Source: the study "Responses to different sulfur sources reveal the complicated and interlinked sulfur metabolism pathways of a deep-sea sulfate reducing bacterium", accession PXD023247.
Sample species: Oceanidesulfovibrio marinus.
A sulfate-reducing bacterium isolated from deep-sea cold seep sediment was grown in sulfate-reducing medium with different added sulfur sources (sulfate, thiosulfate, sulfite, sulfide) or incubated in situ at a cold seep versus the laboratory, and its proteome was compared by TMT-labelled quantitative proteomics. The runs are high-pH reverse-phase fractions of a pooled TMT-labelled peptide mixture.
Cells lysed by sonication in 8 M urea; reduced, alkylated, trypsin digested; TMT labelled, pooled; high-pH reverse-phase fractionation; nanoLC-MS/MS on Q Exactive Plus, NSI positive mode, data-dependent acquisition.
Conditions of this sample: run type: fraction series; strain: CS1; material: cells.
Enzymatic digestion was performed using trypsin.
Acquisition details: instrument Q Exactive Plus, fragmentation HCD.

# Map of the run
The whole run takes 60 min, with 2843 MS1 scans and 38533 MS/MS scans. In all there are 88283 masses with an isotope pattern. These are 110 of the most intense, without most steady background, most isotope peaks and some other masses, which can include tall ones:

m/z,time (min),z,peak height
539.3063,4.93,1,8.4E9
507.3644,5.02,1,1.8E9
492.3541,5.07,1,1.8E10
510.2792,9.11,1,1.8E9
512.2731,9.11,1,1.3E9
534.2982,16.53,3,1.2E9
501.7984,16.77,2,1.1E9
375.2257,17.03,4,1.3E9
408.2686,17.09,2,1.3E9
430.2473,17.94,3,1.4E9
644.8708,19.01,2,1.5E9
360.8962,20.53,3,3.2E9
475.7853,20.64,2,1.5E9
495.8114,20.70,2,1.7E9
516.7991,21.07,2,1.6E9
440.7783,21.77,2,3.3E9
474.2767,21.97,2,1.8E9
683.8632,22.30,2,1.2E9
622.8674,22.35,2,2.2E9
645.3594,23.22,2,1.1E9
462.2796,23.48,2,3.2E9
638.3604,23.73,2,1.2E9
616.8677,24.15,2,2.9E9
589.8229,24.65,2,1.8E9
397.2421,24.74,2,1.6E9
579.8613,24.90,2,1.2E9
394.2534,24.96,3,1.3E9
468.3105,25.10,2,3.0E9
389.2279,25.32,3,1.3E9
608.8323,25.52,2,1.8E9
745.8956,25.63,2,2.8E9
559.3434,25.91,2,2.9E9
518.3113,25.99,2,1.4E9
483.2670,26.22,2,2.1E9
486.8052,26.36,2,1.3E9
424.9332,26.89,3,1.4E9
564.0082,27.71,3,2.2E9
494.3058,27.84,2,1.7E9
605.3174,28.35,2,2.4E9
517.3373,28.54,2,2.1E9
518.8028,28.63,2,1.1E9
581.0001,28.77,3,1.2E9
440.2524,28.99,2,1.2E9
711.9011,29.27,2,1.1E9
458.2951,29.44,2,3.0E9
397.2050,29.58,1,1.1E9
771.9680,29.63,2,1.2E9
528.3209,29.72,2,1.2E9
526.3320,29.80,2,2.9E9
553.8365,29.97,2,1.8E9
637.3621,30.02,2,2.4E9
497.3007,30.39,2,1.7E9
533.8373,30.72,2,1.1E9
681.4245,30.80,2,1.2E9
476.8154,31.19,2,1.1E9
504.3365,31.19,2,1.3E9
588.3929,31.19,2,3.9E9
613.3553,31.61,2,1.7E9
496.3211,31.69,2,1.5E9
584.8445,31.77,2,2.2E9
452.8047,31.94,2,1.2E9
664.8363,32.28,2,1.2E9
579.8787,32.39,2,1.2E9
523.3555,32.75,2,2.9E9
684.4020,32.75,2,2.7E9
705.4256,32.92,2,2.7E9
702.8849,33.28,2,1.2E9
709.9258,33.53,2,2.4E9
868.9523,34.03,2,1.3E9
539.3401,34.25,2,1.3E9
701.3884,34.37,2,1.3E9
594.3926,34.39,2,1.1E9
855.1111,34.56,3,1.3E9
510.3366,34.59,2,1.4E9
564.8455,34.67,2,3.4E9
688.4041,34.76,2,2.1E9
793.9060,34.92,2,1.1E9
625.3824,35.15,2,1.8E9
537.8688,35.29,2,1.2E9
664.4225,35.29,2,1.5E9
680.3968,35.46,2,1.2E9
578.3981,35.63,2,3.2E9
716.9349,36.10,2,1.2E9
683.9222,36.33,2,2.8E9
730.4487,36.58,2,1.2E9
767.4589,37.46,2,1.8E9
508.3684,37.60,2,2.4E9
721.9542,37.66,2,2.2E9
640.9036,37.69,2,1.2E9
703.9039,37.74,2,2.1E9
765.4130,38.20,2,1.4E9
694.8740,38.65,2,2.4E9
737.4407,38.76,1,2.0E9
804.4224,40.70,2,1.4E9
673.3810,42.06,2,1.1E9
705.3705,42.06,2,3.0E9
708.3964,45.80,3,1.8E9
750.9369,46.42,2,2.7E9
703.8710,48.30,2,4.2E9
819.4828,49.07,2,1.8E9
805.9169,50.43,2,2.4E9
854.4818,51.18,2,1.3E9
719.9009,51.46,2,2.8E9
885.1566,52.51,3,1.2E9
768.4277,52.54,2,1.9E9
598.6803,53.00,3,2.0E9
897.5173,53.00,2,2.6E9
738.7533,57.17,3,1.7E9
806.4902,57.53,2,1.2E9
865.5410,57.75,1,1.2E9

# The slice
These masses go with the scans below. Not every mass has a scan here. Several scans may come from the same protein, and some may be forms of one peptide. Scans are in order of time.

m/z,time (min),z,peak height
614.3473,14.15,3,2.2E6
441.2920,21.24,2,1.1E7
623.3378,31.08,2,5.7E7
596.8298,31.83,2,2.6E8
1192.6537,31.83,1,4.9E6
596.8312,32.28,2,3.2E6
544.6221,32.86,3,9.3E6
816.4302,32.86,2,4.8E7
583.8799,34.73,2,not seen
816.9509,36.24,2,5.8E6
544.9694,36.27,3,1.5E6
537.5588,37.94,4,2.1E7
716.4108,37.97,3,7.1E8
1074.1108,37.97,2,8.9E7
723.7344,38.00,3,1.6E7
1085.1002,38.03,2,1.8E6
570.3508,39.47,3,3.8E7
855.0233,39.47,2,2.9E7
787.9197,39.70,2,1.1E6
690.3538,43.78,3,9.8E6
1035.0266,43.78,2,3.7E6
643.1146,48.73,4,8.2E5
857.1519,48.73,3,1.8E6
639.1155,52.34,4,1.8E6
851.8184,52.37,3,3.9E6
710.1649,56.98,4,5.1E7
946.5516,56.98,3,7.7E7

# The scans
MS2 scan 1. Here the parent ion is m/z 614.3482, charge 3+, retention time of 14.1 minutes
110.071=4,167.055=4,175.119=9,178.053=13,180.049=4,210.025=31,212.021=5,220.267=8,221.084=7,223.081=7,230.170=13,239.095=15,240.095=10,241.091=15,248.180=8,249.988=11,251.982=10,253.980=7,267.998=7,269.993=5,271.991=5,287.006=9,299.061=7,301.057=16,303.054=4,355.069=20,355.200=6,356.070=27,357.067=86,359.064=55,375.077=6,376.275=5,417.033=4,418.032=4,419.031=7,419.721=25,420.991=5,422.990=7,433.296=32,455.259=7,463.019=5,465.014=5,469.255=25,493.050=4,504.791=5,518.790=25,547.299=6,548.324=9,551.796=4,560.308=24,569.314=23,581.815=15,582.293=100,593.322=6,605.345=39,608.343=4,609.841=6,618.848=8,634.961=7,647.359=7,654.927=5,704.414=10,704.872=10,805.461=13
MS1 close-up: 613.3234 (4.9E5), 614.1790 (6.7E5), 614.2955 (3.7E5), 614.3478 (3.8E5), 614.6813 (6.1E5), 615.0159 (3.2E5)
Proposed peptide: (tmt)-REGHEVVTVGN(deam)GK(tmt)
How sure: 99%
Competing matches: none
Source protein: histidine kinase (E8L03_04345, A0ABX6NF29)
Peak labels: [(605.345, "y_4"), (433.296, "y_2"), (518.790, "b_7++"), (469.255, "b_6++"), (419.721, "b_5++"), (560.308, "b_8-H2O++"), (569.314, "b_8++"), (230.170, "tag ion"), (805.461, "y_6"), (704.414, "y_5"), (704.872, "b_11++"), (548.324, "y_3"), (618.848, "b_9++"), (647.359, "b_10++"), (355.200, "b_4++"), (609.841, "b_9-H2O++"), (376.275, "y_1"), (608.343, "prec-H2O+++"), (110.071, "imm. H")]

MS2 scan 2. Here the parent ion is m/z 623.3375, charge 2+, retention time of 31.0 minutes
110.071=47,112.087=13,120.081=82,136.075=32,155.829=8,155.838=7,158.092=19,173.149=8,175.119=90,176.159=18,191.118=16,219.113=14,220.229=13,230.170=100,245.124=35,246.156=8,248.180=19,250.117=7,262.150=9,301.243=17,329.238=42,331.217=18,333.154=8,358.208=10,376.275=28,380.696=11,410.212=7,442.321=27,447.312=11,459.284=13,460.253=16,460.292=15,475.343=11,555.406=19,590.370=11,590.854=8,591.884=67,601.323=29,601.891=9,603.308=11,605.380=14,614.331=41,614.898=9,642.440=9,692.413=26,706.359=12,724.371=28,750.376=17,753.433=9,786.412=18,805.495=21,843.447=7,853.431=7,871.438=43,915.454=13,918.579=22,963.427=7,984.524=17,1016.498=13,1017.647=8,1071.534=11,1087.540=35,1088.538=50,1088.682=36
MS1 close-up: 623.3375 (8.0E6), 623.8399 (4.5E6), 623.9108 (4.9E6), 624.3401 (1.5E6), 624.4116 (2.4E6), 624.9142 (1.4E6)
Proposed peptide: (tmt)-TEYTFLSR
How sure: 99%
Competing matches: none
Source protein: Phosphoenolpyruvate-protein phosphotransferase (ptsP, A0A6P1ZKA8)
Peak labels: [(230.170, "tag ion"), (175.119, "y_1"), (120.081, "imm. F"), (871.438, "b_5"), (614.331, "prec-H2O++"), (245.124, "y_2-NH3"), (136.075, "imm. Y"), (724.371, "b_4"), (158.092, "y_1-NH3"), (331.217, "b_1"), (786.412, "y_6"), (984.524, "b_6"), (915.454, "y_7"), (112.087, "imm. R-NH3"), (706.359, "b_4-H2O"), (358.208, "y_3-NH3"), (262.150, "y_2"), (853.431, "b_5-H2O"), (843.447, "a_5")]

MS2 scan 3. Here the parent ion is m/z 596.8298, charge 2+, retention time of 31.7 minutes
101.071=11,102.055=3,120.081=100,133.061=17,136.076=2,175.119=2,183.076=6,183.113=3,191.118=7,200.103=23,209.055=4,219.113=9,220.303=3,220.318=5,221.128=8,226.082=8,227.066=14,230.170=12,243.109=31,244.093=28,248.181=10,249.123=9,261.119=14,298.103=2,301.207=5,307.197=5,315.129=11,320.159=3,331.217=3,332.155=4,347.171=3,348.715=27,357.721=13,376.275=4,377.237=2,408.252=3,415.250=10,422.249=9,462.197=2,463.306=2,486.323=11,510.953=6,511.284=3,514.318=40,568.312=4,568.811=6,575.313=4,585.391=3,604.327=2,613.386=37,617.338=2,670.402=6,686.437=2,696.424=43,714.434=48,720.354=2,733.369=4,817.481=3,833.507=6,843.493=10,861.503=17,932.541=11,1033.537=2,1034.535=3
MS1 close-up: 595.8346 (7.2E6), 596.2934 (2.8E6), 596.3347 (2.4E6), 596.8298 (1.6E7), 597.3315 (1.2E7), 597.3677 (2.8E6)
Proposed peptide: (tmt)-ANVVTFAQN
How sure: 99%
Competing matches: none
Source protein: Molybdate ABC transporter substrate-binding protein (modA, A0A6P1ZHP4)
Peak labels: [(120.081, "imm. F"), (714.434, "b_5"), (696.424, "b_5-H2O"), (514.318, "b_3"), (613.386, "b_4"), (243.109, "y_2-H2O"), (244.093, "y_2-NH3"), (200.103, "internal AQ"), (133.061, "y_1"), (861.503, "b_6"), (261.119, "y_2"), (230.170, "tag ion"), (315.129, "y_3-NH3"), (932.541, "b_7"), (101.071, "imm. Q"), (486.323, "a_3"), (415.250, "b_2"), (843.493, "b_6-H2O"), (219.113, "internal FA"), (249.123, "internal TF"), (221.128, "internal TF-CO"), (191.118, "internal FA-CO"), (833.507, "a_6"), (301.207, "b_1"), (332.155, "y_3"), (320.159, "internal TFA"), (585.391, "a_4"), (347.171, "internal FAQ"), (686.437, "a_5"), (462.197, "y_4-NH3")]

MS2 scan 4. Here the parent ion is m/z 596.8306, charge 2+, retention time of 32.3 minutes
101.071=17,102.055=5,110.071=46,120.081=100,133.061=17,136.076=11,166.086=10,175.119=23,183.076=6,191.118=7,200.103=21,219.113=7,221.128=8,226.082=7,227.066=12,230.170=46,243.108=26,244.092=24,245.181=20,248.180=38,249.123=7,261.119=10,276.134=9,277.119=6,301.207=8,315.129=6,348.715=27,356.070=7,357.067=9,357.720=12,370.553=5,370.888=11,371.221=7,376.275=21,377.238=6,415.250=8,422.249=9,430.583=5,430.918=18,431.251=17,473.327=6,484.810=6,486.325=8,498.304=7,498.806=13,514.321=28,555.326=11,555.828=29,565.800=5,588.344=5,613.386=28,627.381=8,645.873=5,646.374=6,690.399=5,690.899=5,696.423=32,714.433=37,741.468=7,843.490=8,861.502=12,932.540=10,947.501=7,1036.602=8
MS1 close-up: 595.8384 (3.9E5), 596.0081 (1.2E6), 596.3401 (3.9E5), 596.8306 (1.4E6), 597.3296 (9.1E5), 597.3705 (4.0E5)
The same precursor as scan 3. Recurring here: that scan's b_2, b_3, b_4, b_5, b_6, b_7, y_1 and y_2.
Proposed peptide: (tmt)-ANVVTFAQN
How sure: 99%
Competing matches: none
Source protein: Molybdate ABC transporter substrate-binding protein (modA, A0A6P1ZHP4)
Peak labels: [(120.081, "imm. F"), (230.170, "tag ion"), (714.433, "b_5"), (696.423, "b_5-H2O"), (613.386, "b_4"), (514.321, "b_3"), (243.108, "y_2-H2O"), (244.092, "y_2-NH3"), (133.061, "y_1"), (101.071, "imm. Q"), (861.502, "b_6"), (932.540, "b_7"), (261.119, "y_2"), (301.207, "b_1"), (843.490, "b_6-H2O"), (415.250, "b_2"), (486.325, "a_3"), (315.129, "y_3-NH3")]

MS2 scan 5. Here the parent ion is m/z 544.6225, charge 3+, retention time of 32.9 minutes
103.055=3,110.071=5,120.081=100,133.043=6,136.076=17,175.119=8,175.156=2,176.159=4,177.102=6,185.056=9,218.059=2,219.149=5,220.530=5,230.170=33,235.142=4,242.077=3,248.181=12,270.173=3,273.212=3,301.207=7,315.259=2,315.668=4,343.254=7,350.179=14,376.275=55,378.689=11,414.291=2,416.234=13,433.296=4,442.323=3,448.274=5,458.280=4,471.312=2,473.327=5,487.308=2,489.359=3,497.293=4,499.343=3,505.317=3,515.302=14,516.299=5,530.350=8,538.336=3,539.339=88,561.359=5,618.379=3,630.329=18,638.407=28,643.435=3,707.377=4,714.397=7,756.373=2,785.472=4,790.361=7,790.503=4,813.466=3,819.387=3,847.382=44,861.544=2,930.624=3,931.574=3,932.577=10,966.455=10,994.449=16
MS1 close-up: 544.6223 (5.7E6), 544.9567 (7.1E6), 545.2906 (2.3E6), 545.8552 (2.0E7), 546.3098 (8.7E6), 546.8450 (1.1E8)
Proposed peptide: (tmt)-GEVDC(cam)GFVYK(tmt)
How sure: 99%
Competing matches: none
Source protein: Molybdate ABC transporter substrate-binding protein (modA, A0A6P1ZHP4)
Peak labels: [(120.081, "imm. F"), (539.339, "y_2"), (376.275, "y_1"), (847.382, "b_6"), (230.170, "tag ion"), (638.407, "y_3"), (630.329, "b_4"), (136.076, "imm. Y"), (994.449, "b_7"), (515.302, "b_3"), (416.234, "b_2"), (966.455, "a_7"), (790.361, "b_5"), (133.043, "imm. C(cam)"), (497.293, "b_3-H2O"), (785.472, "y_4"), (270.173, "y_2++"), (819.387, "a_6"), (218.059, "internal C(cam)G"), (487.308, "a_3")]

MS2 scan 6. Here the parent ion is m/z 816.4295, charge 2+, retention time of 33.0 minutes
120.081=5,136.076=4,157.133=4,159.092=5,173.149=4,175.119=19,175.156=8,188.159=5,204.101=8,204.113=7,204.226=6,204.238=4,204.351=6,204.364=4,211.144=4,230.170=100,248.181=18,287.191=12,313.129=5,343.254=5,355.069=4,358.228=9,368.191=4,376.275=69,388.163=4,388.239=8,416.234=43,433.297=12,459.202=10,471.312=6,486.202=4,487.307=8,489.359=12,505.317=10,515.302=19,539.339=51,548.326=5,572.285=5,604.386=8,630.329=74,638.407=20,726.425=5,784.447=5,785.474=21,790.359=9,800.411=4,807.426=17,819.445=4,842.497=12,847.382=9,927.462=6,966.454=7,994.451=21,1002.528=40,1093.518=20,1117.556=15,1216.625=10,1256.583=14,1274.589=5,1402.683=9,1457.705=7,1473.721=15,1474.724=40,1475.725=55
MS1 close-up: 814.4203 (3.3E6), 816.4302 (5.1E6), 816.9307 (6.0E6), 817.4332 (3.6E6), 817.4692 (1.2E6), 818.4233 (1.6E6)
Same neutral mass as scan 5, in a different charge state and at about the same time. Shared peaks include scan 5's b_4, b_5, b_6, b_7, y_1, y_2, y_3 and y_4.
Proposed peptide: (tmt)-GEVDC(cam)GFVYK(tmt)
How sure: 99%
Competing matches: none
Source protein: Molybdate ABC transporter substrate-binding protein (modA, A0A6P1ZHP4)
Peak labels: [(230.170, "tag ion"), (630.329, "b_4"), (376.275, "y_1"), (539.339, "y_2"), (416.234, "b_2"), (1002.528, "y_6"), (785.474, "y_4"), (994.451, "b_7"), (1093.518, "b_8"), (638.407, "y_3"), (515.302, "b_3"), (807.426, "prec-H2O++"), (1117.556, "y_7"), (1256.583, "b_9"), (287.191, "b_1"), (842.497, "y_5"), (1216.625, "y_8"), (790.359, "b_5"), (847.382, "b_6"), (487.307, "a_3"), (388.239, "a_2"), (966.454, "a_7"), (120.081, "imm. F"), (136.076, "imm. Y")]

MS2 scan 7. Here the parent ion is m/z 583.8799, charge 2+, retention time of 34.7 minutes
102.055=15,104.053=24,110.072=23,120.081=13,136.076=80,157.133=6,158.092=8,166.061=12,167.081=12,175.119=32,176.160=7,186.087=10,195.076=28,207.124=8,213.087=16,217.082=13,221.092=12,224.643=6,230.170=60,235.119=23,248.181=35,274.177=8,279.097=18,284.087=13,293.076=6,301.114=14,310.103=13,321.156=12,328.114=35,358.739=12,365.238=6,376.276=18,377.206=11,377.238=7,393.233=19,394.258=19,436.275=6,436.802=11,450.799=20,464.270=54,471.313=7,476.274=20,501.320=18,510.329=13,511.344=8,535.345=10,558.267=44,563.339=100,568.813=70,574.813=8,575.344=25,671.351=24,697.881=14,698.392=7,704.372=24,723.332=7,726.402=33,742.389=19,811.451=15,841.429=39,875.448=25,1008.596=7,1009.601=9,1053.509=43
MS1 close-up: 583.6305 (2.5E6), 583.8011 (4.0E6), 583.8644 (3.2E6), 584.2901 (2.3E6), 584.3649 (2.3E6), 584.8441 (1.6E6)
Proposed peptide: not identified
Several fragments fit a peptide of similar m/z: (tmt)-M(ox)VVGQDMAIGYYR (3+, m/z 583.30): y_1 175.119, b_2 476.274, y_4 558.267, b_3 575.344, y_5 671.351, y_6 742.389, b_6 875.448

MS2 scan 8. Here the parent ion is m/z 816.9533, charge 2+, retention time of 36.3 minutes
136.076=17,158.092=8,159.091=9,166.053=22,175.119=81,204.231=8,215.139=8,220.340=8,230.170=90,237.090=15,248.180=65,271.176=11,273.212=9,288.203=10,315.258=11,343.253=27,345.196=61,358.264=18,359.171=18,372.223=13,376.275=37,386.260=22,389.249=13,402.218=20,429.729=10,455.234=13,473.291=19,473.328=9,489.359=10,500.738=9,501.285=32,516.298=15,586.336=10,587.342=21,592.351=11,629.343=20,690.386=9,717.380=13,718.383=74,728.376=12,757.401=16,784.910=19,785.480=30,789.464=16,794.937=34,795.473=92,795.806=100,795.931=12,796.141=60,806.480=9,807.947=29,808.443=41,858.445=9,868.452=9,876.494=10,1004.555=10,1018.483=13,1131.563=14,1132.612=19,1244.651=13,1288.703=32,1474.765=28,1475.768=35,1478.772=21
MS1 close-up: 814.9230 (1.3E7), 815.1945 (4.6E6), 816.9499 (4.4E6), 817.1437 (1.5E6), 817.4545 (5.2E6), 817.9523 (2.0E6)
Proposed peptide: (tmt)-DGVQQTC(cam)LLTLR
How sure: 99%
Competing matches: none
Source protein: histidine kinase (E8L03_04345, A0ABX6NF29)
Peak labels: [(230.170, "tag ion"), (175.119, "y_1"), (345.196, "b_1"), (808.443, "prec-NH3++"), (1288.703, "y_11"), (501.285, "b_3"), (807.947, "prec-H2O++"), (402.218, "b_2"), (629.343, "b_4"), (1132.612, "y_9"), (473.291, "a_3"), (757.401, "b_5"), (1131.563, "b_8"), (1244.651, "b_9"), (1018.483, "b_7"), (372.223, "y_3-NH3"), (389.249, "y_3"), (271.176, "y_2-NH3"), (1004.555, "y_8"), (288.203, "y_2"), (876.494, "y_7"), (858.445, "b_6"), (158.092, "y_1-NH3")]

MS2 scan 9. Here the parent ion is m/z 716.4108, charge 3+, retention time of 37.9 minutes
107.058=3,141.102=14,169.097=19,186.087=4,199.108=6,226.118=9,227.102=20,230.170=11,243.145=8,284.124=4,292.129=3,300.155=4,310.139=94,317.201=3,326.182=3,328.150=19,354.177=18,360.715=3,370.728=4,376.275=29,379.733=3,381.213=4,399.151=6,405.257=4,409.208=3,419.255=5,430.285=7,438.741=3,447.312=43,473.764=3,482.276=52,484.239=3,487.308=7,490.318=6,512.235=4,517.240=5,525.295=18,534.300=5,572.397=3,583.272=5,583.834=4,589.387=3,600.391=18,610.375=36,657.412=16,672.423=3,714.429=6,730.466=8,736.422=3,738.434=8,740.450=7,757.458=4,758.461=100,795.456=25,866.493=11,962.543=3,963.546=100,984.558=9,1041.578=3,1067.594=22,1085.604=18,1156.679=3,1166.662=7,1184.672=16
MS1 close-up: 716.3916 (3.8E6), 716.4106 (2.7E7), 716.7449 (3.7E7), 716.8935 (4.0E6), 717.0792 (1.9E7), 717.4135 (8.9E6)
Proposed peptide: (tmt)-SIGIGTPETVPAGQYAK(tmt)
How sure: 99%
Competing matches: none
Source protein: Molybdate ABC transporter substrate-binding protein (modA, A0A6P1ZHP4)
Peak labels: [(963.546, "y_7"), (758.461, "b_6"), (310.139, "internal TPE-H2O"), (482.276, "y_7++"), (447.312, "y_2"), (610.375, "y_3"), (376.275, "y_1"), (795.456, "y_5"), (1067.594, "b_9-H2O"), (227.102, "internal PE"), (328.150, "internal TPE"), (169.097, "internal PA"), (354.177, "internal PAGQ"), (600.391, "b_4"), (1085.604, "b_9"), (1184.672, "b_10"), (657.412, "b_5"), (141.102, "internal PA-CO"), (230.170, "tag ion"), (866.493, "y_6"), (226.118, "internal PAG"), (984.558, "b_8"), (730.466, "a_6"), (738.434, "y_4"), (487.308, "b_3"), (430.285, "b_2"), (740.450, "b_6-H2O"), (1166.662, "b_10-H2O"), (199.108, "internal TP"), (517.240, "internal PAGQY"), (186.087, "internal GQ"), (317.201, "b_1"), (473.764, "y_7-NH3++"), (1156.679, "a_10"), (572.397, "a_4"), (292.129, "internal QY")]

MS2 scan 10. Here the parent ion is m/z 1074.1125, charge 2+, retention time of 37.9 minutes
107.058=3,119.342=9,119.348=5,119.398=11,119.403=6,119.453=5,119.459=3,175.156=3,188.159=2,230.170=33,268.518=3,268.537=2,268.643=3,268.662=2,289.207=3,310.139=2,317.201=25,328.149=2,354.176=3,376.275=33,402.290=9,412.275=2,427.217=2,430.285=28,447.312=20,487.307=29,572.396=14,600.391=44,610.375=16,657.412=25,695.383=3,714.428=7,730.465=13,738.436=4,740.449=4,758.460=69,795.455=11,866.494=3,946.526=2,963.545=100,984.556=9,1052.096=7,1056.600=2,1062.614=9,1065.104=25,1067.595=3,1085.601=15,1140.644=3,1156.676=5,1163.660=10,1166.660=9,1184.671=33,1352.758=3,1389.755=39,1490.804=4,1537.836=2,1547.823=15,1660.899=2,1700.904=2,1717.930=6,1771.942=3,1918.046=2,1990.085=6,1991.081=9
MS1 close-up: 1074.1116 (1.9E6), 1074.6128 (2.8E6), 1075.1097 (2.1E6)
The same neutral mass as scan 9, at another charge and at about the same time. The peaks in common include scan 9's b_10, y_1, y_2, y_3, y_4, y_5, y_6 and y_7.
Proposed peptide: (tmt)-SIGIGTPETVPAGQYAK(tmt)
How sure: 99%
Competing matches: none
Source protein: Molybdate ABC transporter substrate-binding protein (modA, A0A6P1ZHP4)
Peak labels: [(963.545, "y_7"), (758.460, "b_6"), (600.391, "b_4"), (1389.755, "y_11"), (230.170, "tag ion"), (1184.671, "b_10"), (376.275, "y_1"), (487.307, "b_3"), (430.285, "b_2"), (657.412, "b_5"), (317.201, "b_1"), (1065.104, "prec-H2O++"), (447.312, "y_2"), (610.375, "y_3"), (1547.823, "y_13"), (1085.601, "b_9"), (572.396, "a_4"), (730.465, "a_6"), (795.455, "y_5"), (1163.660, "y_9"), (1166.660, "b_10-H2O"), (402.290, "a_2"), (984.556, "b_8"), (1062.614, "y_8"), (1717.930, "y_15"), (1156.676, "a_10"), (1490.804, "y_12"), (740.449, "b_6-H2O"), (738.436, "y_4"), (289.207, "a_1"), (354.176, "internal PAGQ"), (866.494, "y_6"), (695.383, "y_11++"), (1771.942, "b_16"), (1352.758, "b_12"), (1067.595, "b_9-H2O"), (412.275, "b_2-H2O"), (1700.904, "b_15"), (946.526, "y_7-NH3"), (1660.899, "y_14"), (310.139, "internal TPE-H2O"), (1537.836, "b_14"), (427.217, "internal PETV"), (328.149, "internal TPE")]

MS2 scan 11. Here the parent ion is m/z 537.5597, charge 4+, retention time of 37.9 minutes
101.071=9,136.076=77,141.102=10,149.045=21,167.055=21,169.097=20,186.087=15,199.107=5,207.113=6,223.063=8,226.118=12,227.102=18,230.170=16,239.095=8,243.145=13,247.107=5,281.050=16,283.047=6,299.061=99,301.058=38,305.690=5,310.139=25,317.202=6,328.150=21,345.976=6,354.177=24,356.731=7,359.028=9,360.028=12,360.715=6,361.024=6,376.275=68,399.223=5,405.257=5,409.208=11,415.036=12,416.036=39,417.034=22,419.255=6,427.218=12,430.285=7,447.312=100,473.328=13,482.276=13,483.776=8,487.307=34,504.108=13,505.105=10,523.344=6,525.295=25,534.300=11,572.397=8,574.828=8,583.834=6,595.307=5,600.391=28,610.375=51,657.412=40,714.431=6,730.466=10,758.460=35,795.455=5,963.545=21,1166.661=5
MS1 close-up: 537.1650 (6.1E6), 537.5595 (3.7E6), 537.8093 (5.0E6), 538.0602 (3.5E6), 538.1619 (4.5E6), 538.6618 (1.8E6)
The same neutral mass as scan 10, at another charge and at about the same time. The peaks in common include scan 10's b_4, b_5, b_6, y_1, y_2, y_3, y_5 and y_7.
Proposed peptide: (tmt)-SIGIGTPETVPAGQYAK(tmt)
How sure: 99%
Competing matches: none
Source protein: Molybdate ABC transporter substrate-binding protein (modA, A0A6P1ZHP4)
Peak labels: [(447.312, "y_2"), (136.076, "imm. Y"), (376.275, "y_1"), (610.375, "y_3"), (657.412, "b_5"), (758.460, "b_6"), (487.307, "b_3"), (600.391, "b_4"), (310.139, "internal TPE-H2O"), (354.177, "internal PAGQ"), (328.150, "internal TPE"), (963.545, "y_7"), (169.097, "internal PA"), (227.102, "internal PE"), (230.170, "tag ion"), (186.087, "internal GQ"), (482.276, "y_7++"), (427.218, "internal PETV"), (226.118, "internal PAG"), (141.102, "internal PA-CO"), (730.466, "a_6"), (101.071, "imm. Q"), (572.397, "a_4"), (430.285, "b_2"), (317.202, "b_1"), (305.690, "y_3++"), (595.307, "internal PETVPA"), (199.107, "internal TP"), (1166.661, "b_10-H2O"), (795.455, "y_5")]

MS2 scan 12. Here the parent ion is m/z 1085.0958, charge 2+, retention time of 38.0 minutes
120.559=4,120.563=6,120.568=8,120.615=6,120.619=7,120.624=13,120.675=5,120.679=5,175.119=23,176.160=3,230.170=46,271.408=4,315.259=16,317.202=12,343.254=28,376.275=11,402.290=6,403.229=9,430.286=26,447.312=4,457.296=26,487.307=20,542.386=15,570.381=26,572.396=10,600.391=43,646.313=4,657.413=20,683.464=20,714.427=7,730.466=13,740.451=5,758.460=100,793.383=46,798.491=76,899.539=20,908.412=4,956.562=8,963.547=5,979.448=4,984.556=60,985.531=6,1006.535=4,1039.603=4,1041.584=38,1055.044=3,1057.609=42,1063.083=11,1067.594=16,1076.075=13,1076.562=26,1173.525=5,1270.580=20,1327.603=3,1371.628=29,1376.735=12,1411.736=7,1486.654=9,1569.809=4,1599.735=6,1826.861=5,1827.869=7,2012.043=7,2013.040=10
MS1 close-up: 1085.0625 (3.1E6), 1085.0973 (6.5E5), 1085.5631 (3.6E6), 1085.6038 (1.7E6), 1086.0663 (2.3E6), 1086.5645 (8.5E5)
Against scan 9, the neutral mass is about 21.97 Da heavier. Shared peaks include that scan's b_2, b_3, b_4, b_5, b_6, y_1, y_2 and y_7. Shifted by that mass: scan 9's b_8 to 1006.535.
Proposed peptide: (tmt)-SIGIGTPETVPAGQYAK(tmt) with a sodium ion in place of a proton (+21.982 Da); the site is not settled
How sure: 90%
Competing matches: none
Source protein: Molybdate ABC transporter substrate-binding protein (modA, A0A6P1ZHP4)
Peak labels: [(758.460, "b_6"), (230.170, "tag ion"), (600.391, "b_4"), (430.286, "b_2"), (657.413, "b_5"), (487.307, "b_3"), (730.466, "a_6"), (317.202, "b_1"), (376.275, "y_1"), (572.396, "a_4"), (1411.736, "y_11"), (402.290, "a_2"), (963.547, "y_7"), (740.451, "b_6-H2O"), (1569.809, "y_13"), (447.312, "y_2"), (1006.535, "b_8")]

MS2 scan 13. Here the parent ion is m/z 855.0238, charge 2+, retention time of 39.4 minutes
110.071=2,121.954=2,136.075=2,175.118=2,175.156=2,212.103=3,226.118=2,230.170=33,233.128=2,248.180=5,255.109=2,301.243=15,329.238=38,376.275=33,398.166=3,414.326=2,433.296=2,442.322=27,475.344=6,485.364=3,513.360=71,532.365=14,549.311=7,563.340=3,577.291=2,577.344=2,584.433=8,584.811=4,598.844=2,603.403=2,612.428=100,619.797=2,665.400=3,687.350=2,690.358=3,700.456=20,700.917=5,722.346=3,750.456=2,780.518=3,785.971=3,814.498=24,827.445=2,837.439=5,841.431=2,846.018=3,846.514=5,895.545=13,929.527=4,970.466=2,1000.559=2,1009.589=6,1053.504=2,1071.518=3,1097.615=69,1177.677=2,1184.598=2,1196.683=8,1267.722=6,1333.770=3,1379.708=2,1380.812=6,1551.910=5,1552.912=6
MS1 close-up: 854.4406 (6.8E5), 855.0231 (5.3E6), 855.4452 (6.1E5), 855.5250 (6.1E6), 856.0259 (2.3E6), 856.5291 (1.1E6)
Proposed peptide: (tmt)-VLAVPADNPAGVK(tmt)
How sure: 99%
Competing matches: none
Source protein: Molybdate ABC transporter substrate-binding protein (modA, A0A6P1ZHP4)
Peak labels: [(612.428, "b_4"), (513.360, "b_3"), (1097.615, "y_9"), (329.238, "b_1"), (376.275, "y_1"), (230.170, "tag ion"), (442.322, "b_2"), (814.498, "y_6"), (700.456, "y_5"), (301.243, "a_1"), (532.365, "y_3"), (895.545, "b_7"), (1196.683, "y_10"), (584.433, "a_4"), (549.311, "y_9++"), (1380.812, "y_12"), (1267.722, "y_11"), (1009.589, "b_8"), (475.344, "y_2"), (846.514, "prec-NH3++"), (929.527, "y_7"), (398.166, "internal PADN"), (212.103, "internal NP"), (846.018, "prec-H2O++"), (485.364, "a_3"), (780.518, "b_6"), (1333.770, "b_12"), (414.326, "a_2"), (1000.559, "y_8"), (603.403, "y_4"), (1177.677, "b_10"), (226.118, "internal PAG"), (598.844, "y_10++")]

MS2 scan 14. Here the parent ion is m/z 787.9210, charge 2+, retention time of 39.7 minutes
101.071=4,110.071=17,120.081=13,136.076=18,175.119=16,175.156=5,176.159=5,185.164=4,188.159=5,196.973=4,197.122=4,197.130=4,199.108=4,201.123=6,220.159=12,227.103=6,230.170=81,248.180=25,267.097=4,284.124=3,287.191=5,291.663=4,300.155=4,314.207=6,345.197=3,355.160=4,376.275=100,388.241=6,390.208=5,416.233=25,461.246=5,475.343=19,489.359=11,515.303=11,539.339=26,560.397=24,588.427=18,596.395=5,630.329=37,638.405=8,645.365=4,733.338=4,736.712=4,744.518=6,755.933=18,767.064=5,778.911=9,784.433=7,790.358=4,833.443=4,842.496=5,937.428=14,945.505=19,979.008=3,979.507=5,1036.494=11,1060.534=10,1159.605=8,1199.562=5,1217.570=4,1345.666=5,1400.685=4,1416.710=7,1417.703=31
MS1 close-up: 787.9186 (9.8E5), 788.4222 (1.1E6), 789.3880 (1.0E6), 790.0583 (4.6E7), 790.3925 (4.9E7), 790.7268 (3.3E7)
Relative to scan 6, this peptide measures about 57.02 Da lighter. Shared peaks include that scan's b_1, b_2, b_3, b_4, y_1, y_2, y_3 and y_5. Moved by the same mass: that scan's b_5 to 733.338, b_6 to 790.358, b_7 to 937.428, b_8 to 1036.494, b_9 to 1199.562.
Proposed peptide: (tmt)-GEVDCGFVYK(tmt)
How sure: 99%
Competing matches: none
Source protein: Molybdate ABC transporter substrate-binding protein (modA, A0A6P1ZHP4)
Peak labels: [(376.275, "y_1"), (230.170, "tag ion"), (630.329, "b_4"), (539.339, "y_2"), (416.233, "b_2"), (945.505, "y_6"), (136.076, "imm. Y"), (937.428, "b_7"), (120.081, "imm. F"), (515.303, "b_3"), (1036.494, "b_8"), (1060.534, "y_7"), (778.911, "prec-H2O++"), (638.405, "y_3"), (1159.605, "y_8"), (388.241, "a_2"), (287.191, "b_1"), (1199.562, "b_9"), (842.496, "y_5"), (733.338, "b_5"), (790.358, "b_6")]

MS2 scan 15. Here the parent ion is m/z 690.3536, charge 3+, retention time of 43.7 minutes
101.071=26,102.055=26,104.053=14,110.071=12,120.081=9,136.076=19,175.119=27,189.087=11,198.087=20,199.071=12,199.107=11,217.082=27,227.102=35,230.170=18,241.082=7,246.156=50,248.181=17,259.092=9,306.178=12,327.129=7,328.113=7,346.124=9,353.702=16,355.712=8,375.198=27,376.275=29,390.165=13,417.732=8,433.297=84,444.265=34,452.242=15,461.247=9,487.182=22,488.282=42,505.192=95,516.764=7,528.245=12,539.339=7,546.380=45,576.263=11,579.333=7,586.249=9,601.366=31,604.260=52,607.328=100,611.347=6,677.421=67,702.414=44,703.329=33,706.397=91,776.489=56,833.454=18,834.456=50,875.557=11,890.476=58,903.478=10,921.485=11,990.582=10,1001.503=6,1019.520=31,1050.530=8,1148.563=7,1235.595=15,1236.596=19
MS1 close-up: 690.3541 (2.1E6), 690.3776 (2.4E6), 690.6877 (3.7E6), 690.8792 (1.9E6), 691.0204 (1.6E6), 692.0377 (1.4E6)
Proposed peptide: (tmt)-VDYVQSEEGMTLLEAR
How sure: 99%
Competing matches: none
Source protein: Molybdate ABC transporter substrate-binding protein (modA, A0A6P1ZHP4)
Peak labels: [(607.328, "b_3"), (706.397, "b_4"), (890.476, "y_8"), (246.156, "y_2"), (834.456, "b_5"), (702.414, "y_6"), (488.282, "y_4"), (444.265, "b_2"), (1019.520, "y_9"), (601.366, "y_5"), (217.082, "internal SE"), (375.198, "y_3"), (175.119, "y_1"), (102.055, "imm. E"), (101.071, "imm. Q"), (136.076, "imm. Y"), (1236.596, "b_9"), (230.170, "tag ion"), (833.454, "y_7"), (1235.595, "y_11"), (104.053, "imm. M"), (199.071, "internal SE-H2O"), (921.485, "b_6"), (189.087, "internal SE-CO"), (903.478, "b_6-H2O"), (346.124, "internal SEE"), (259.092, "internal EE"), (1050.530, "b_7"), (241.082, "internal EE-H2O"), (579.333, "a_3"), (1148.563, "y_10"), (328.113, "internal SEE-H2O"), (1001.503, "y_9-H2O")]

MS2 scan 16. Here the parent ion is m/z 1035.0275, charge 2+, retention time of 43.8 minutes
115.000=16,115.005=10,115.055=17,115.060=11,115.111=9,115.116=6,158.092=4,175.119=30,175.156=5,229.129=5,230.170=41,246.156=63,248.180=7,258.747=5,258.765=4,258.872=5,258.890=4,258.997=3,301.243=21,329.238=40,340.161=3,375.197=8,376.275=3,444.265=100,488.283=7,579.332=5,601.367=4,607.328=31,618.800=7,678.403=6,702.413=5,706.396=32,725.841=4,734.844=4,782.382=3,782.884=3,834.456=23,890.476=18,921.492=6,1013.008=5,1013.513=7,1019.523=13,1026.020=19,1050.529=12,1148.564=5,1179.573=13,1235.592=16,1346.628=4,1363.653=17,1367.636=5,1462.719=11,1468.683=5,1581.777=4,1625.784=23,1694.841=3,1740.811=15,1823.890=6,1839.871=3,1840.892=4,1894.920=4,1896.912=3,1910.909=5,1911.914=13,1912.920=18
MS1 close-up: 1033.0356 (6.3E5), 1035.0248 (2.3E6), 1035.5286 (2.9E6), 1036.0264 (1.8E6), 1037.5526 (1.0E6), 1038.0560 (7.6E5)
The same neutral mass as scan 15, in a different charge state and at about the same time. Shared peaks include that scan's y_3, y_4, y_5, y_6, y_8, y_9, y_10 and y_11.
Proposed peptide: (tmt)-VDYVQSEEGMTLLEAR
How sure: 99%
Competing matches: none
Source protein: Molybdate ABC transporter substrate-binding protein (modA, A0A6P1ZHP4)
Peak labels: [(444.265, "b_2"), (246.156, "y_2"), (230.170, "tag ion"), (329.238, "b_1"), (706.396, "b_4"), (607.328, "b_3"), (175.119, "y_1"), (834.456, "b_5"), (1625.784, "y_14"), (301.243, "a_1"), (1026.020, "prec-H2O++"), (890.476, "y_8"), (1363.653, "y_12"), (1235.592, "y_11"), (1740.811, "y_15"), (1019.523, "y_9"), (1179.573, "b_8"), (1050.529, "b_7"), (1462.719, "y_13"), (375.197, "y_3"), (488.283, "y_4"), (1823.890, "b_14"), (678.403, "a_4"), (921.492, "b_6"), (229.129, "y_2-NH3"), (1148.564, "y_10"), (702.413, "y_6"), (1367.636, "b_10"), (1468.683, "b_11"), (579.332, "a_3"), (601.367, "y_5"), (158.092, "y_1-NH3"), (1346.628, "y_12-NH3"), (1581.777, "b_12"), (1894.920, "b_15"), (1694.841, "b_13")]

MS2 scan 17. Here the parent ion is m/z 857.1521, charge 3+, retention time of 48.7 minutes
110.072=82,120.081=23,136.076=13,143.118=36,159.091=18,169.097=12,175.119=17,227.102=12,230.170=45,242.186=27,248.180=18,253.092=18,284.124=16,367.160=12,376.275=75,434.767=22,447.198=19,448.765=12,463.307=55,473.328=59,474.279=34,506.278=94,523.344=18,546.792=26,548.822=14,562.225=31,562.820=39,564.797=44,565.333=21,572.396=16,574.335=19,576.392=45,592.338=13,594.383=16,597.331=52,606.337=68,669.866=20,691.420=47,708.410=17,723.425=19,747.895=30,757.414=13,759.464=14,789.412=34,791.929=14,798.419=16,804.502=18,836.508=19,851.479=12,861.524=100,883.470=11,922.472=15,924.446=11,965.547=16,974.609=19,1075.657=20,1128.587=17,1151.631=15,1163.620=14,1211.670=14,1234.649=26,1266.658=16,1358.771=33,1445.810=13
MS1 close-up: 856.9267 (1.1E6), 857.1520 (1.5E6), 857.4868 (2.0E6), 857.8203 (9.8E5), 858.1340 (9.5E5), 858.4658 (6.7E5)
Proposed peptide: (tmt)-VVLM(ox)AHDLSPADTIGLDISK(tmt)
How sure: 99%
Competing matches: none
Source protein: Phosphoenolpyruvate-protein phosphotransferase (ptsP, A0A6P1ZKA8)
Peak labels: [(861.524, "y_6"), (506.278, "b_7++"), (110.072, "imm. H"), (376.275, "y_1"), (606.337, "b_9++"), (463.307, "y_2"), (597.331, "b_9-H2O++"), (691.420, "y_4"), (576.392, "y_3"), (230.170, "tag ion"), (562.820, "b_8++"), (789.412, "b_13-H2O++"), (1358.771, "y_11"), (747.895, "b_12++"), (1075.657, "y_8"), (974.609, "y_7"), (804.502, "y_5"), (253.092, "internal HD"), (798.419, "b_13++"), (284.124, "internal PAD"), (1211.670, "b_9"), (759.464, "b_5"), (1445.810, "y_12"), (851.479, "prec-NH3+++"), (448.765, "b_6++"), (169.097, "internal PA"), (883.470, "b_15++")]
Probable second peptide in the scan: (tmt)-SSIFEELGAAPLPEYHEPK(tmt) (3+, m/z 858.13): y_2 473.328, b_6 922.472, y_7 1128.587, b_9 1163.620, b_10 1234.649

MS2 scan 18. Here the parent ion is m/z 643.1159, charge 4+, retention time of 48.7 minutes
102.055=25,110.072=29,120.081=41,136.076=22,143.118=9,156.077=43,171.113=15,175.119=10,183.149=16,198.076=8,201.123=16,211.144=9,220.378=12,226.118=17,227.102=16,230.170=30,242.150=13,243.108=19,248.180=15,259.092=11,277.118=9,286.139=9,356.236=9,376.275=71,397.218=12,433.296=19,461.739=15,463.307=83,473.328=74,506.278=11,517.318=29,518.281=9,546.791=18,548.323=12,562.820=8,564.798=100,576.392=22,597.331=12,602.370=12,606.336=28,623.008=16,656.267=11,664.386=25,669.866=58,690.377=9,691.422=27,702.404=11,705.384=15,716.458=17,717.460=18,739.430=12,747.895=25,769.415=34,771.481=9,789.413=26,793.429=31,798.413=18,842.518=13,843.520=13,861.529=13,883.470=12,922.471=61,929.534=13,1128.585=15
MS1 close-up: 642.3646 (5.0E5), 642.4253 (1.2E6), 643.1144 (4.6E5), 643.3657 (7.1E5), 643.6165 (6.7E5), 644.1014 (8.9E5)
The same neutral mass as scan 17, at another charge and at about the same time. Recurring here: scan 17's b_12++, b_13++, b_15++, y_1, y_2, y_3, y_4 and y_6.
Proposed peptide: (tmt)-VVLM(ox)AHDLSPADTIGLDISK(tmt)
How sure: 99%
Competing matches: none
Source protein: Phosphoenolpyruvate-protein phosphotransferase (ptsP, A0A6P1ZKA8)
Peak labels: [(463.307, "y_2"), (376.275, "y_1"), (230.170, "tag ion"), (110.072, "imm. H"), (606.336, "b_9++"), (691.422, "y_4"), (789.413, "b_13-H2O++"), (747.895, "b_12++"), (576.392, "y_3"), (798.413, "b_13++"), (861.529, "y_6"), (843.520, "y_6-H2O"), (883.470, "b_15++"), (597.331, "b_9-H2O++"), (506.278, "b_7++"), (286.139, "internal GLD"), (690.377, "b_11++"), (562.820, "b_8++")]
Probable second peptide in the scan: (tmt)-SSIFEELGAAPLPEYHEPK(tmt) (4+, m/z 643.85): y_2 473.328, b_3 517.318, y_3 602.370, b_4 664.386, y_4 739.430, b_5 793.429, b_6 922.471, y_7 1128.585

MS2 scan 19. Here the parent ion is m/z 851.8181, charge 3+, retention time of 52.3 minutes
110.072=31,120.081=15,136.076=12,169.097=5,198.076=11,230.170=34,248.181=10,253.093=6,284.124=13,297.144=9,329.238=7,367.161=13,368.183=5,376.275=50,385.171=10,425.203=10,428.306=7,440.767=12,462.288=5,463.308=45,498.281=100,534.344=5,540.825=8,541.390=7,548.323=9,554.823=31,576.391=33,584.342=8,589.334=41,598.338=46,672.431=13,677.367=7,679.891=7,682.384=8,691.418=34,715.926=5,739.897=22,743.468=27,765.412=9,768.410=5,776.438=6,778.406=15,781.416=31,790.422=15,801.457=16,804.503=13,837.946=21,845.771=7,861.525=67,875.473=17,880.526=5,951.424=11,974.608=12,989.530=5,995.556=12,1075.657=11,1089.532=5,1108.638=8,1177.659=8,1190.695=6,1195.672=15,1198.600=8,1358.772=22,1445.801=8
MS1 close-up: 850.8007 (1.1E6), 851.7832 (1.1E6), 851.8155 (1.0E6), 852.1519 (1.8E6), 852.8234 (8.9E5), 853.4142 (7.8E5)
Relative to scan 17, this peptide measures about 16.00 Da lighter. The peaks in common include scan 17's y_3, y_4, y_5, y_6, y_7, y_8, y_11 and y_12. Shifted by that mass, divided by the ion's charge: scan 17's b_5 to 743.468, b_6++ to 440.767, b_7++ to 498.281, b_8++ to 554.823, b_9 to 1195.672.
Proposed peptide: (tmt)-VVLMAHDLSPADTIGLDISK(tmt)
How sure: 99%
Competing matches: none
Source protein: Phosphoenolpyruvate-protein phosphotransferase (ptsP, A0A6P1ZKA8)
Peak labels: [(498.281, "b_7++"), (861.525, "y_6"), (376.275, "y_1"), (598.338, "b_9++"), (463.308, "y_2"), (589.334, "b_9-H2O++"), (691.418, "y_4"), (230.170, "tag ion"), (576.391, "y_3"), (781.416, "b_13-H2O++"), (554.823, "b_8++"), (110.072, "imm. H"), (743.468, "b_5"), (739.897, "b_12++"), (1358.772, "y_11"), (875.473, "b_15++"), (1195.672, "b_9"), (790.422, "b_13++"), (804.503, "y_5"), (672.431, "b_4"), (284.124, "internal PAD"), (995.556, "b_7"), (974.608, "y_7"), (440.767, "b_6++"), (1075.657, "y_8"), (385.171, "internal PADT"), (1177.659, "b_9-H2O"), (1108.638, "b_8"), (1445.801, "y_12"), (682.384, "b_11++"), (329.238, "b_1"), (428.306, "b_2"), (679.891, "y_11++"), (541.390, "b_3"), (253.093, "internal HD"), (989.530, "b_17++"), (880.526, "b_6"), (169.097, "internal PA")]

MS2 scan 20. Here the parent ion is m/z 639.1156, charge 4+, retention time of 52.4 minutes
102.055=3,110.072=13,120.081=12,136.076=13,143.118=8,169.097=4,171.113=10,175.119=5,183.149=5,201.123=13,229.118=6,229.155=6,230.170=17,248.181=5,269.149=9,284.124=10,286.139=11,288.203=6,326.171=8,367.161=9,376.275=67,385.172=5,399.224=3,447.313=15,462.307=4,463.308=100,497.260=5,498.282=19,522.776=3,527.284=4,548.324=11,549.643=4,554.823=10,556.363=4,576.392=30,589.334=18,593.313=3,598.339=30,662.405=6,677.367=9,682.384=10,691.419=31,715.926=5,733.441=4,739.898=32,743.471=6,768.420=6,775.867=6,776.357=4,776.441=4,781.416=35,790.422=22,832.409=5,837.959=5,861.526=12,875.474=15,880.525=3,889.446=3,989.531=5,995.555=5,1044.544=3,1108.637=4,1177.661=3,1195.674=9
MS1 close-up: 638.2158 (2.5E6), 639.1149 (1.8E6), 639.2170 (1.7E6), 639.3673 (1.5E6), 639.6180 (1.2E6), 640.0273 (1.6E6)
The same neutral mass as scan 19, at another charge and at about the same time. Recurring here: that scan's b_13++, b_15++, b_17++, y_1, y_2, y_3, y_4 and y_6.
Proposed peptide: (tmt)-VVLMAHDLSPADTIGLDISK(tmt)
How sure: 99%
Competing matches: none
Source protein: Phosphoenolpyruvate-protein phosphotransferase (ptsP, A0A6P1ZKA8)
Peak labels: [(463.308, "y_2"), (376.275, "y_1"), (781.416, "b_13-H2O++"), (739.898, "b_12++"), (691.419, "y_4"), (576.392, "y_3"), (598.339, "b_9++"), (790.422, "b_13++"), (498.282, "b_7++"), (589.334, "b_9-H2O++"), (230.170, "tag ion"), (875.474, "b_15++"), (110.072, "imm. H"), (201.123, "internal LS"), (861.526, "y_6"), (286.139, "internal GLD"), (554.823, "b_8++"), (171.113, "internal IG"), (682.384, "b_11++"), (284.124, "internal PAD"), (1195.674, "b_9"), (143.118, "internal IG-CO"), (229.118, "internal DL"), (743.471, "b_5"), (385.172, "internal PADT"), (995.555, "b_7"), (989.531, "b_17++"), (837.959, "b_14-H2O++"), (1108.637, "b_8"), (169.097, "internal PA"), (1177.661, "b_9-H2O"), (880.525, "b_6"), (399.224, "internal IGLD")]

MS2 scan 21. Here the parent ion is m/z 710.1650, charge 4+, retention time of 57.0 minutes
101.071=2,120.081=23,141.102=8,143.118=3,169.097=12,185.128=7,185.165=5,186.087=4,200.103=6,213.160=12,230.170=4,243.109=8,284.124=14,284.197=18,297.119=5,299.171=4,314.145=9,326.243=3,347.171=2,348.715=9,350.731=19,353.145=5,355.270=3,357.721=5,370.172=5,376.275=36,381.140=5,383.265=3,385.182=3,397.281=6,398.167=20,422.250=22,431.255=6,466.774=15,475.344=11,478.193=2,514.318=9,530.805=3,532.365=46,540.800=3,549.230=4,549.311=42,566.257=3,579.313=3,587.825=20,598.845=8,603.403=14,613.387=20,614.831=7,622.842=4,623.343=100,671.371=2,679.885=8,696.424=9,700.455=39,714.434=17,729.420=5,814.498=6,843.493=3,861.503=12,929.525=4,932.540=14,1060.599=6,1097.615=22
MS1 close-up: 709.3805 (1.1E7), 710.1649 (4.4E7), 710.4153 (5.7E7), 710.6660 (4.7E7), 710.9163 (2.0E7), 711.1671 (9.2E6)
Relative to scan 13, this peptide measures about 1128.60 Da heavier. Shared peaks include scan 13's y_3, y_4, y_5, y_6, y_7, y_9, y_9++ and y_10++.
Proposed peptide: (tmt)-ANVVTFAQNALVLAVPADNPAGVK(tmt)
How sure: 99%
Competing matches: none
Source protein: Molybdate ABC transporter substrate-binding protein (modA, A0A6P1ZHP4)
Peak labels: [(532.365, "y_3"), (549.311, "y_9++"), (700.455, "y_5"), (376.275, "y_1"), (120.081, "imm. F"), (1097.615, "y_9"), (398.167, "internal PADN"), (613.387, "b_4"), (350.731, "y_5++"), (284.197, "internal ALV"), (714.434, "b_5"), (284.124, "internal PAD"), (603.403, "y_4"), (932.540, "b_7"), (213.160, "internal LV"), (861.503, "b_6"), (169.097, "internal PA"), (475.344, "y_2"), (314.145, "internal AQN"), (696.424, "b_5-H2O"), (514.318, "b_3"), (243.109, "internal QN"), (598.845, "y_10++"), (141.102, "internal PA-CO"), (185.128, "internal AL"), (1060.599, "b_8"), (814.498, "y_6"), (397.281, "internal ALVL"), (200.103, "internal AQ"), (185.165, "internal LV-CO"), (299.171, "internal NAL"), (186.087, "internal NA"), (230.170, "tag ion"), (929.525, "y_7"), (383.265, "internal VLAV"), (843.493, "b_6-H2O"), (385.182, "internal AQNA"), (326.243, "internal LVL"), (540.800, "y_9-NH3++"), (566.257, "internal PADNPA"), (347.171, "internal FAQ"), (101.071, "imm. Q")]

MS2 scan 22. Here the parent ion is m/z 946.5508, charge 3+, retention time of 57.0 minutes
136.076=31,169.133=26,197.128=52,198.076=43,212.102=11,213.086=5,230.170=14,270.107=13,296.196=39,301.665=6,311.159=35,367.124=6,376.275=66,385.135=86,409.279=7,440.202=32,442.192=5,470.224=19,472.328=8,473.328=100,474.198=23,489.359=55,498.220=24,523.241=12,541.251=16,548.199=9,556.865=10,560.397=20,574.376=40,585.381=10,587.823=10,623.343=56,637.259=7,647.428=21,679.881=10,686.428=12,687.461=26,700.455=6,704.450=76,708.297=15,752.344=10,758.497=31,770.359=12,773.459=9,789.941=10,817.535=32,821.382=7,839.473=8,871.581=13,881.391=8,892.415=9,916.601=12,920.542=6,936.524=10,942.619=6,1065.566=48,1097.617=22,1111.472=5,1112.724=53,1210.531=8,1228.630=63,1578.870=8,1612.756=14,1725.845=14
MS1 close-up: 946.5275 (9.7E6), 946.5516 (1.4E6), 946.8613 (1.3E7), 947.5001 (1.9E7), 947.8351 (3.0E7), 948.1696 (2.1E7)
Same neutral mass as scan 21, in a different charge state and at about the same time. The peaks in common include scan 21's y_1, y_5 and y_9.
Proposed peptide: (tmt)-ANVVTFAQNALVLAVPADNPAGVK(tmt)
How sure: 60%
Competing matches: (tmt)-AHTQQGLMRIGESGQPK(tmt)ALK(tmt) (confidence 10%)
More than one peptide fits the precursor and some of the fragments.
Source protein: Molybdate ABC transporter substrate-binding protein (modA, A0A6P1ZHP4), if the peptide is right
Peak labels, taking the likeliest candidate: [(376.275, "y_1"), (1228.630, "b_10-NH3"), (1097.617, "y_9"), (230.170, "tag ion"), (700.455, "y_5")]

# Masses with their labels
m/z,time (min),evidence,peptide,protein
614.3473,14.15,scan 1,(tmt)-REGHEVVTVGN(deam)GK(tmt),histidine kinase (A0ABX6NF29)
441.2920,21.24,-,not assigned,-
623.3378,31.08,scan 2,(tmt)-TEYTFLSR,ptsP
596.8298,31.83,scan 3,(tmt)-ANVVTFAQN,modA
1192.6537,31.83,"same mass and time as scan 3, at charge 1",(tmt)-ANVVTFAQN,modA
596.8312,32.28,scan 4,(tmt)-ANVVTFAQN,modA
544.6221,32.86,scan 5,(tmt)-GEVDC(cam)GFVYK(tmt),modA
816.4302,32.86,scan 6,(tmt)-GEVDC(cam)GFVYK(tmt),modA
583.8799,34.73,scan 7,not assigned,-
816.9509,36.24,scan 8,(tmt)-DGVQQTC(cam)LLTLR,histidine kinase (A0ABX6NF29)
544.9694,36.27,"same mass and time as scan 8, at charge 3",(tmt)-DGVQQTC(cam)LLTLR,histidine kinase (A0ABX6NF29)
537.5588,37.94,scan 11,(tmt)-SIGIGTPETVPAGQYAK(tmt),modA
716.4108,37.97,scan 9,(tmt)-SIGIGTPETVPAGQYAK(tmt),modA
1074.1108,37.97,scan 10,(tmt)-SIGIGTPETVPAGQYAK(tmt),modA
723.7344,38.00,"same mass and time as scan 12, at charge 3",(tmt)-SIGIGTPETVPAGQYAK(tmt) with a sodium ion in place of a proton (+21.982 Da) (unlocalised),modA
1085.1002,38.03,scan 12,(tmt)-SIGIGTPETVPAGQYAK(tmt) with a sodium ion in place of a proton (+21.982 Da) (unlocalised),modA
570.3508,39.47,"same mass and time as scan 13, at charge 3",(tmt)-VLAVPADNPAGVK(tmt),modA
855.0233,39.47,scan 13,(tmt)-VLAVPADNPAGVK(tmt),modA
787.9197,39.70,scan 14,(tmt)-GEVDCGFVYK(tmt),modA
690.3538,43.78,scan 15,(tmt)-VDYVQSEEGMTLLEAR,modA
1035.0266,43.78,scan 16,(tmt)-VDYVQSEEGMTLLEAR,modA
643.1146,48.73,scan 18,(tmt)-VVLM(ox)AHDLSPADTIGLDISK(tmt),ptsP
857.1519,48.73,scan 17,(tmt)-VVLM(ox)AHDLSPADTIGLDISK(tmt),ptsP
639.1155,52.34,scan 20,(tmt)-VVLMAHDLSPADTIGLDISK(tmt),ptsP
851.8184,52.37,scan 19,(tmt)-VVLMAHDLSPADTIGLDISK(tmt),ptsP
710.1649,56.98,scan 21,(tmt)-ANVVTFAQNALVLAVPADNPAGVK(tmt),modA
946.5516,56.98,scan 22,(tmt)-ANVVTFAQNALVLAVPADNPAGVK(tmt) (uncertain),"modA, if the peptide is right"

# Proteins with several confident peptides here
- Scans 1 and 8: 2 peptides of histidine kinase (E8L03_04345, A0ABX6NF29). These scans cover residues 144-155 and 523-535 of its 631 residues.
- Scans 2, 17, 18, 19 and 20: 2 peptides of Phosphoenolpyruvate-protein phosphotransferase (ptsP, A0A6P1ZKA8). These scans cover residues 162-181 and 303-310 of its 597 residues.
- Scans 3, 4, 5, 6, 9, 10, 11, 12, 13, 14, 15, 16 and 21: 6 peptides of Molybdate ABC transporter substrate-binding protein (modA, A0A6P1ZHP4). These scans cover residues 100-123, 135-151, 183-192 and 234-249 of its 254 residues. Scan 22 may belong here too.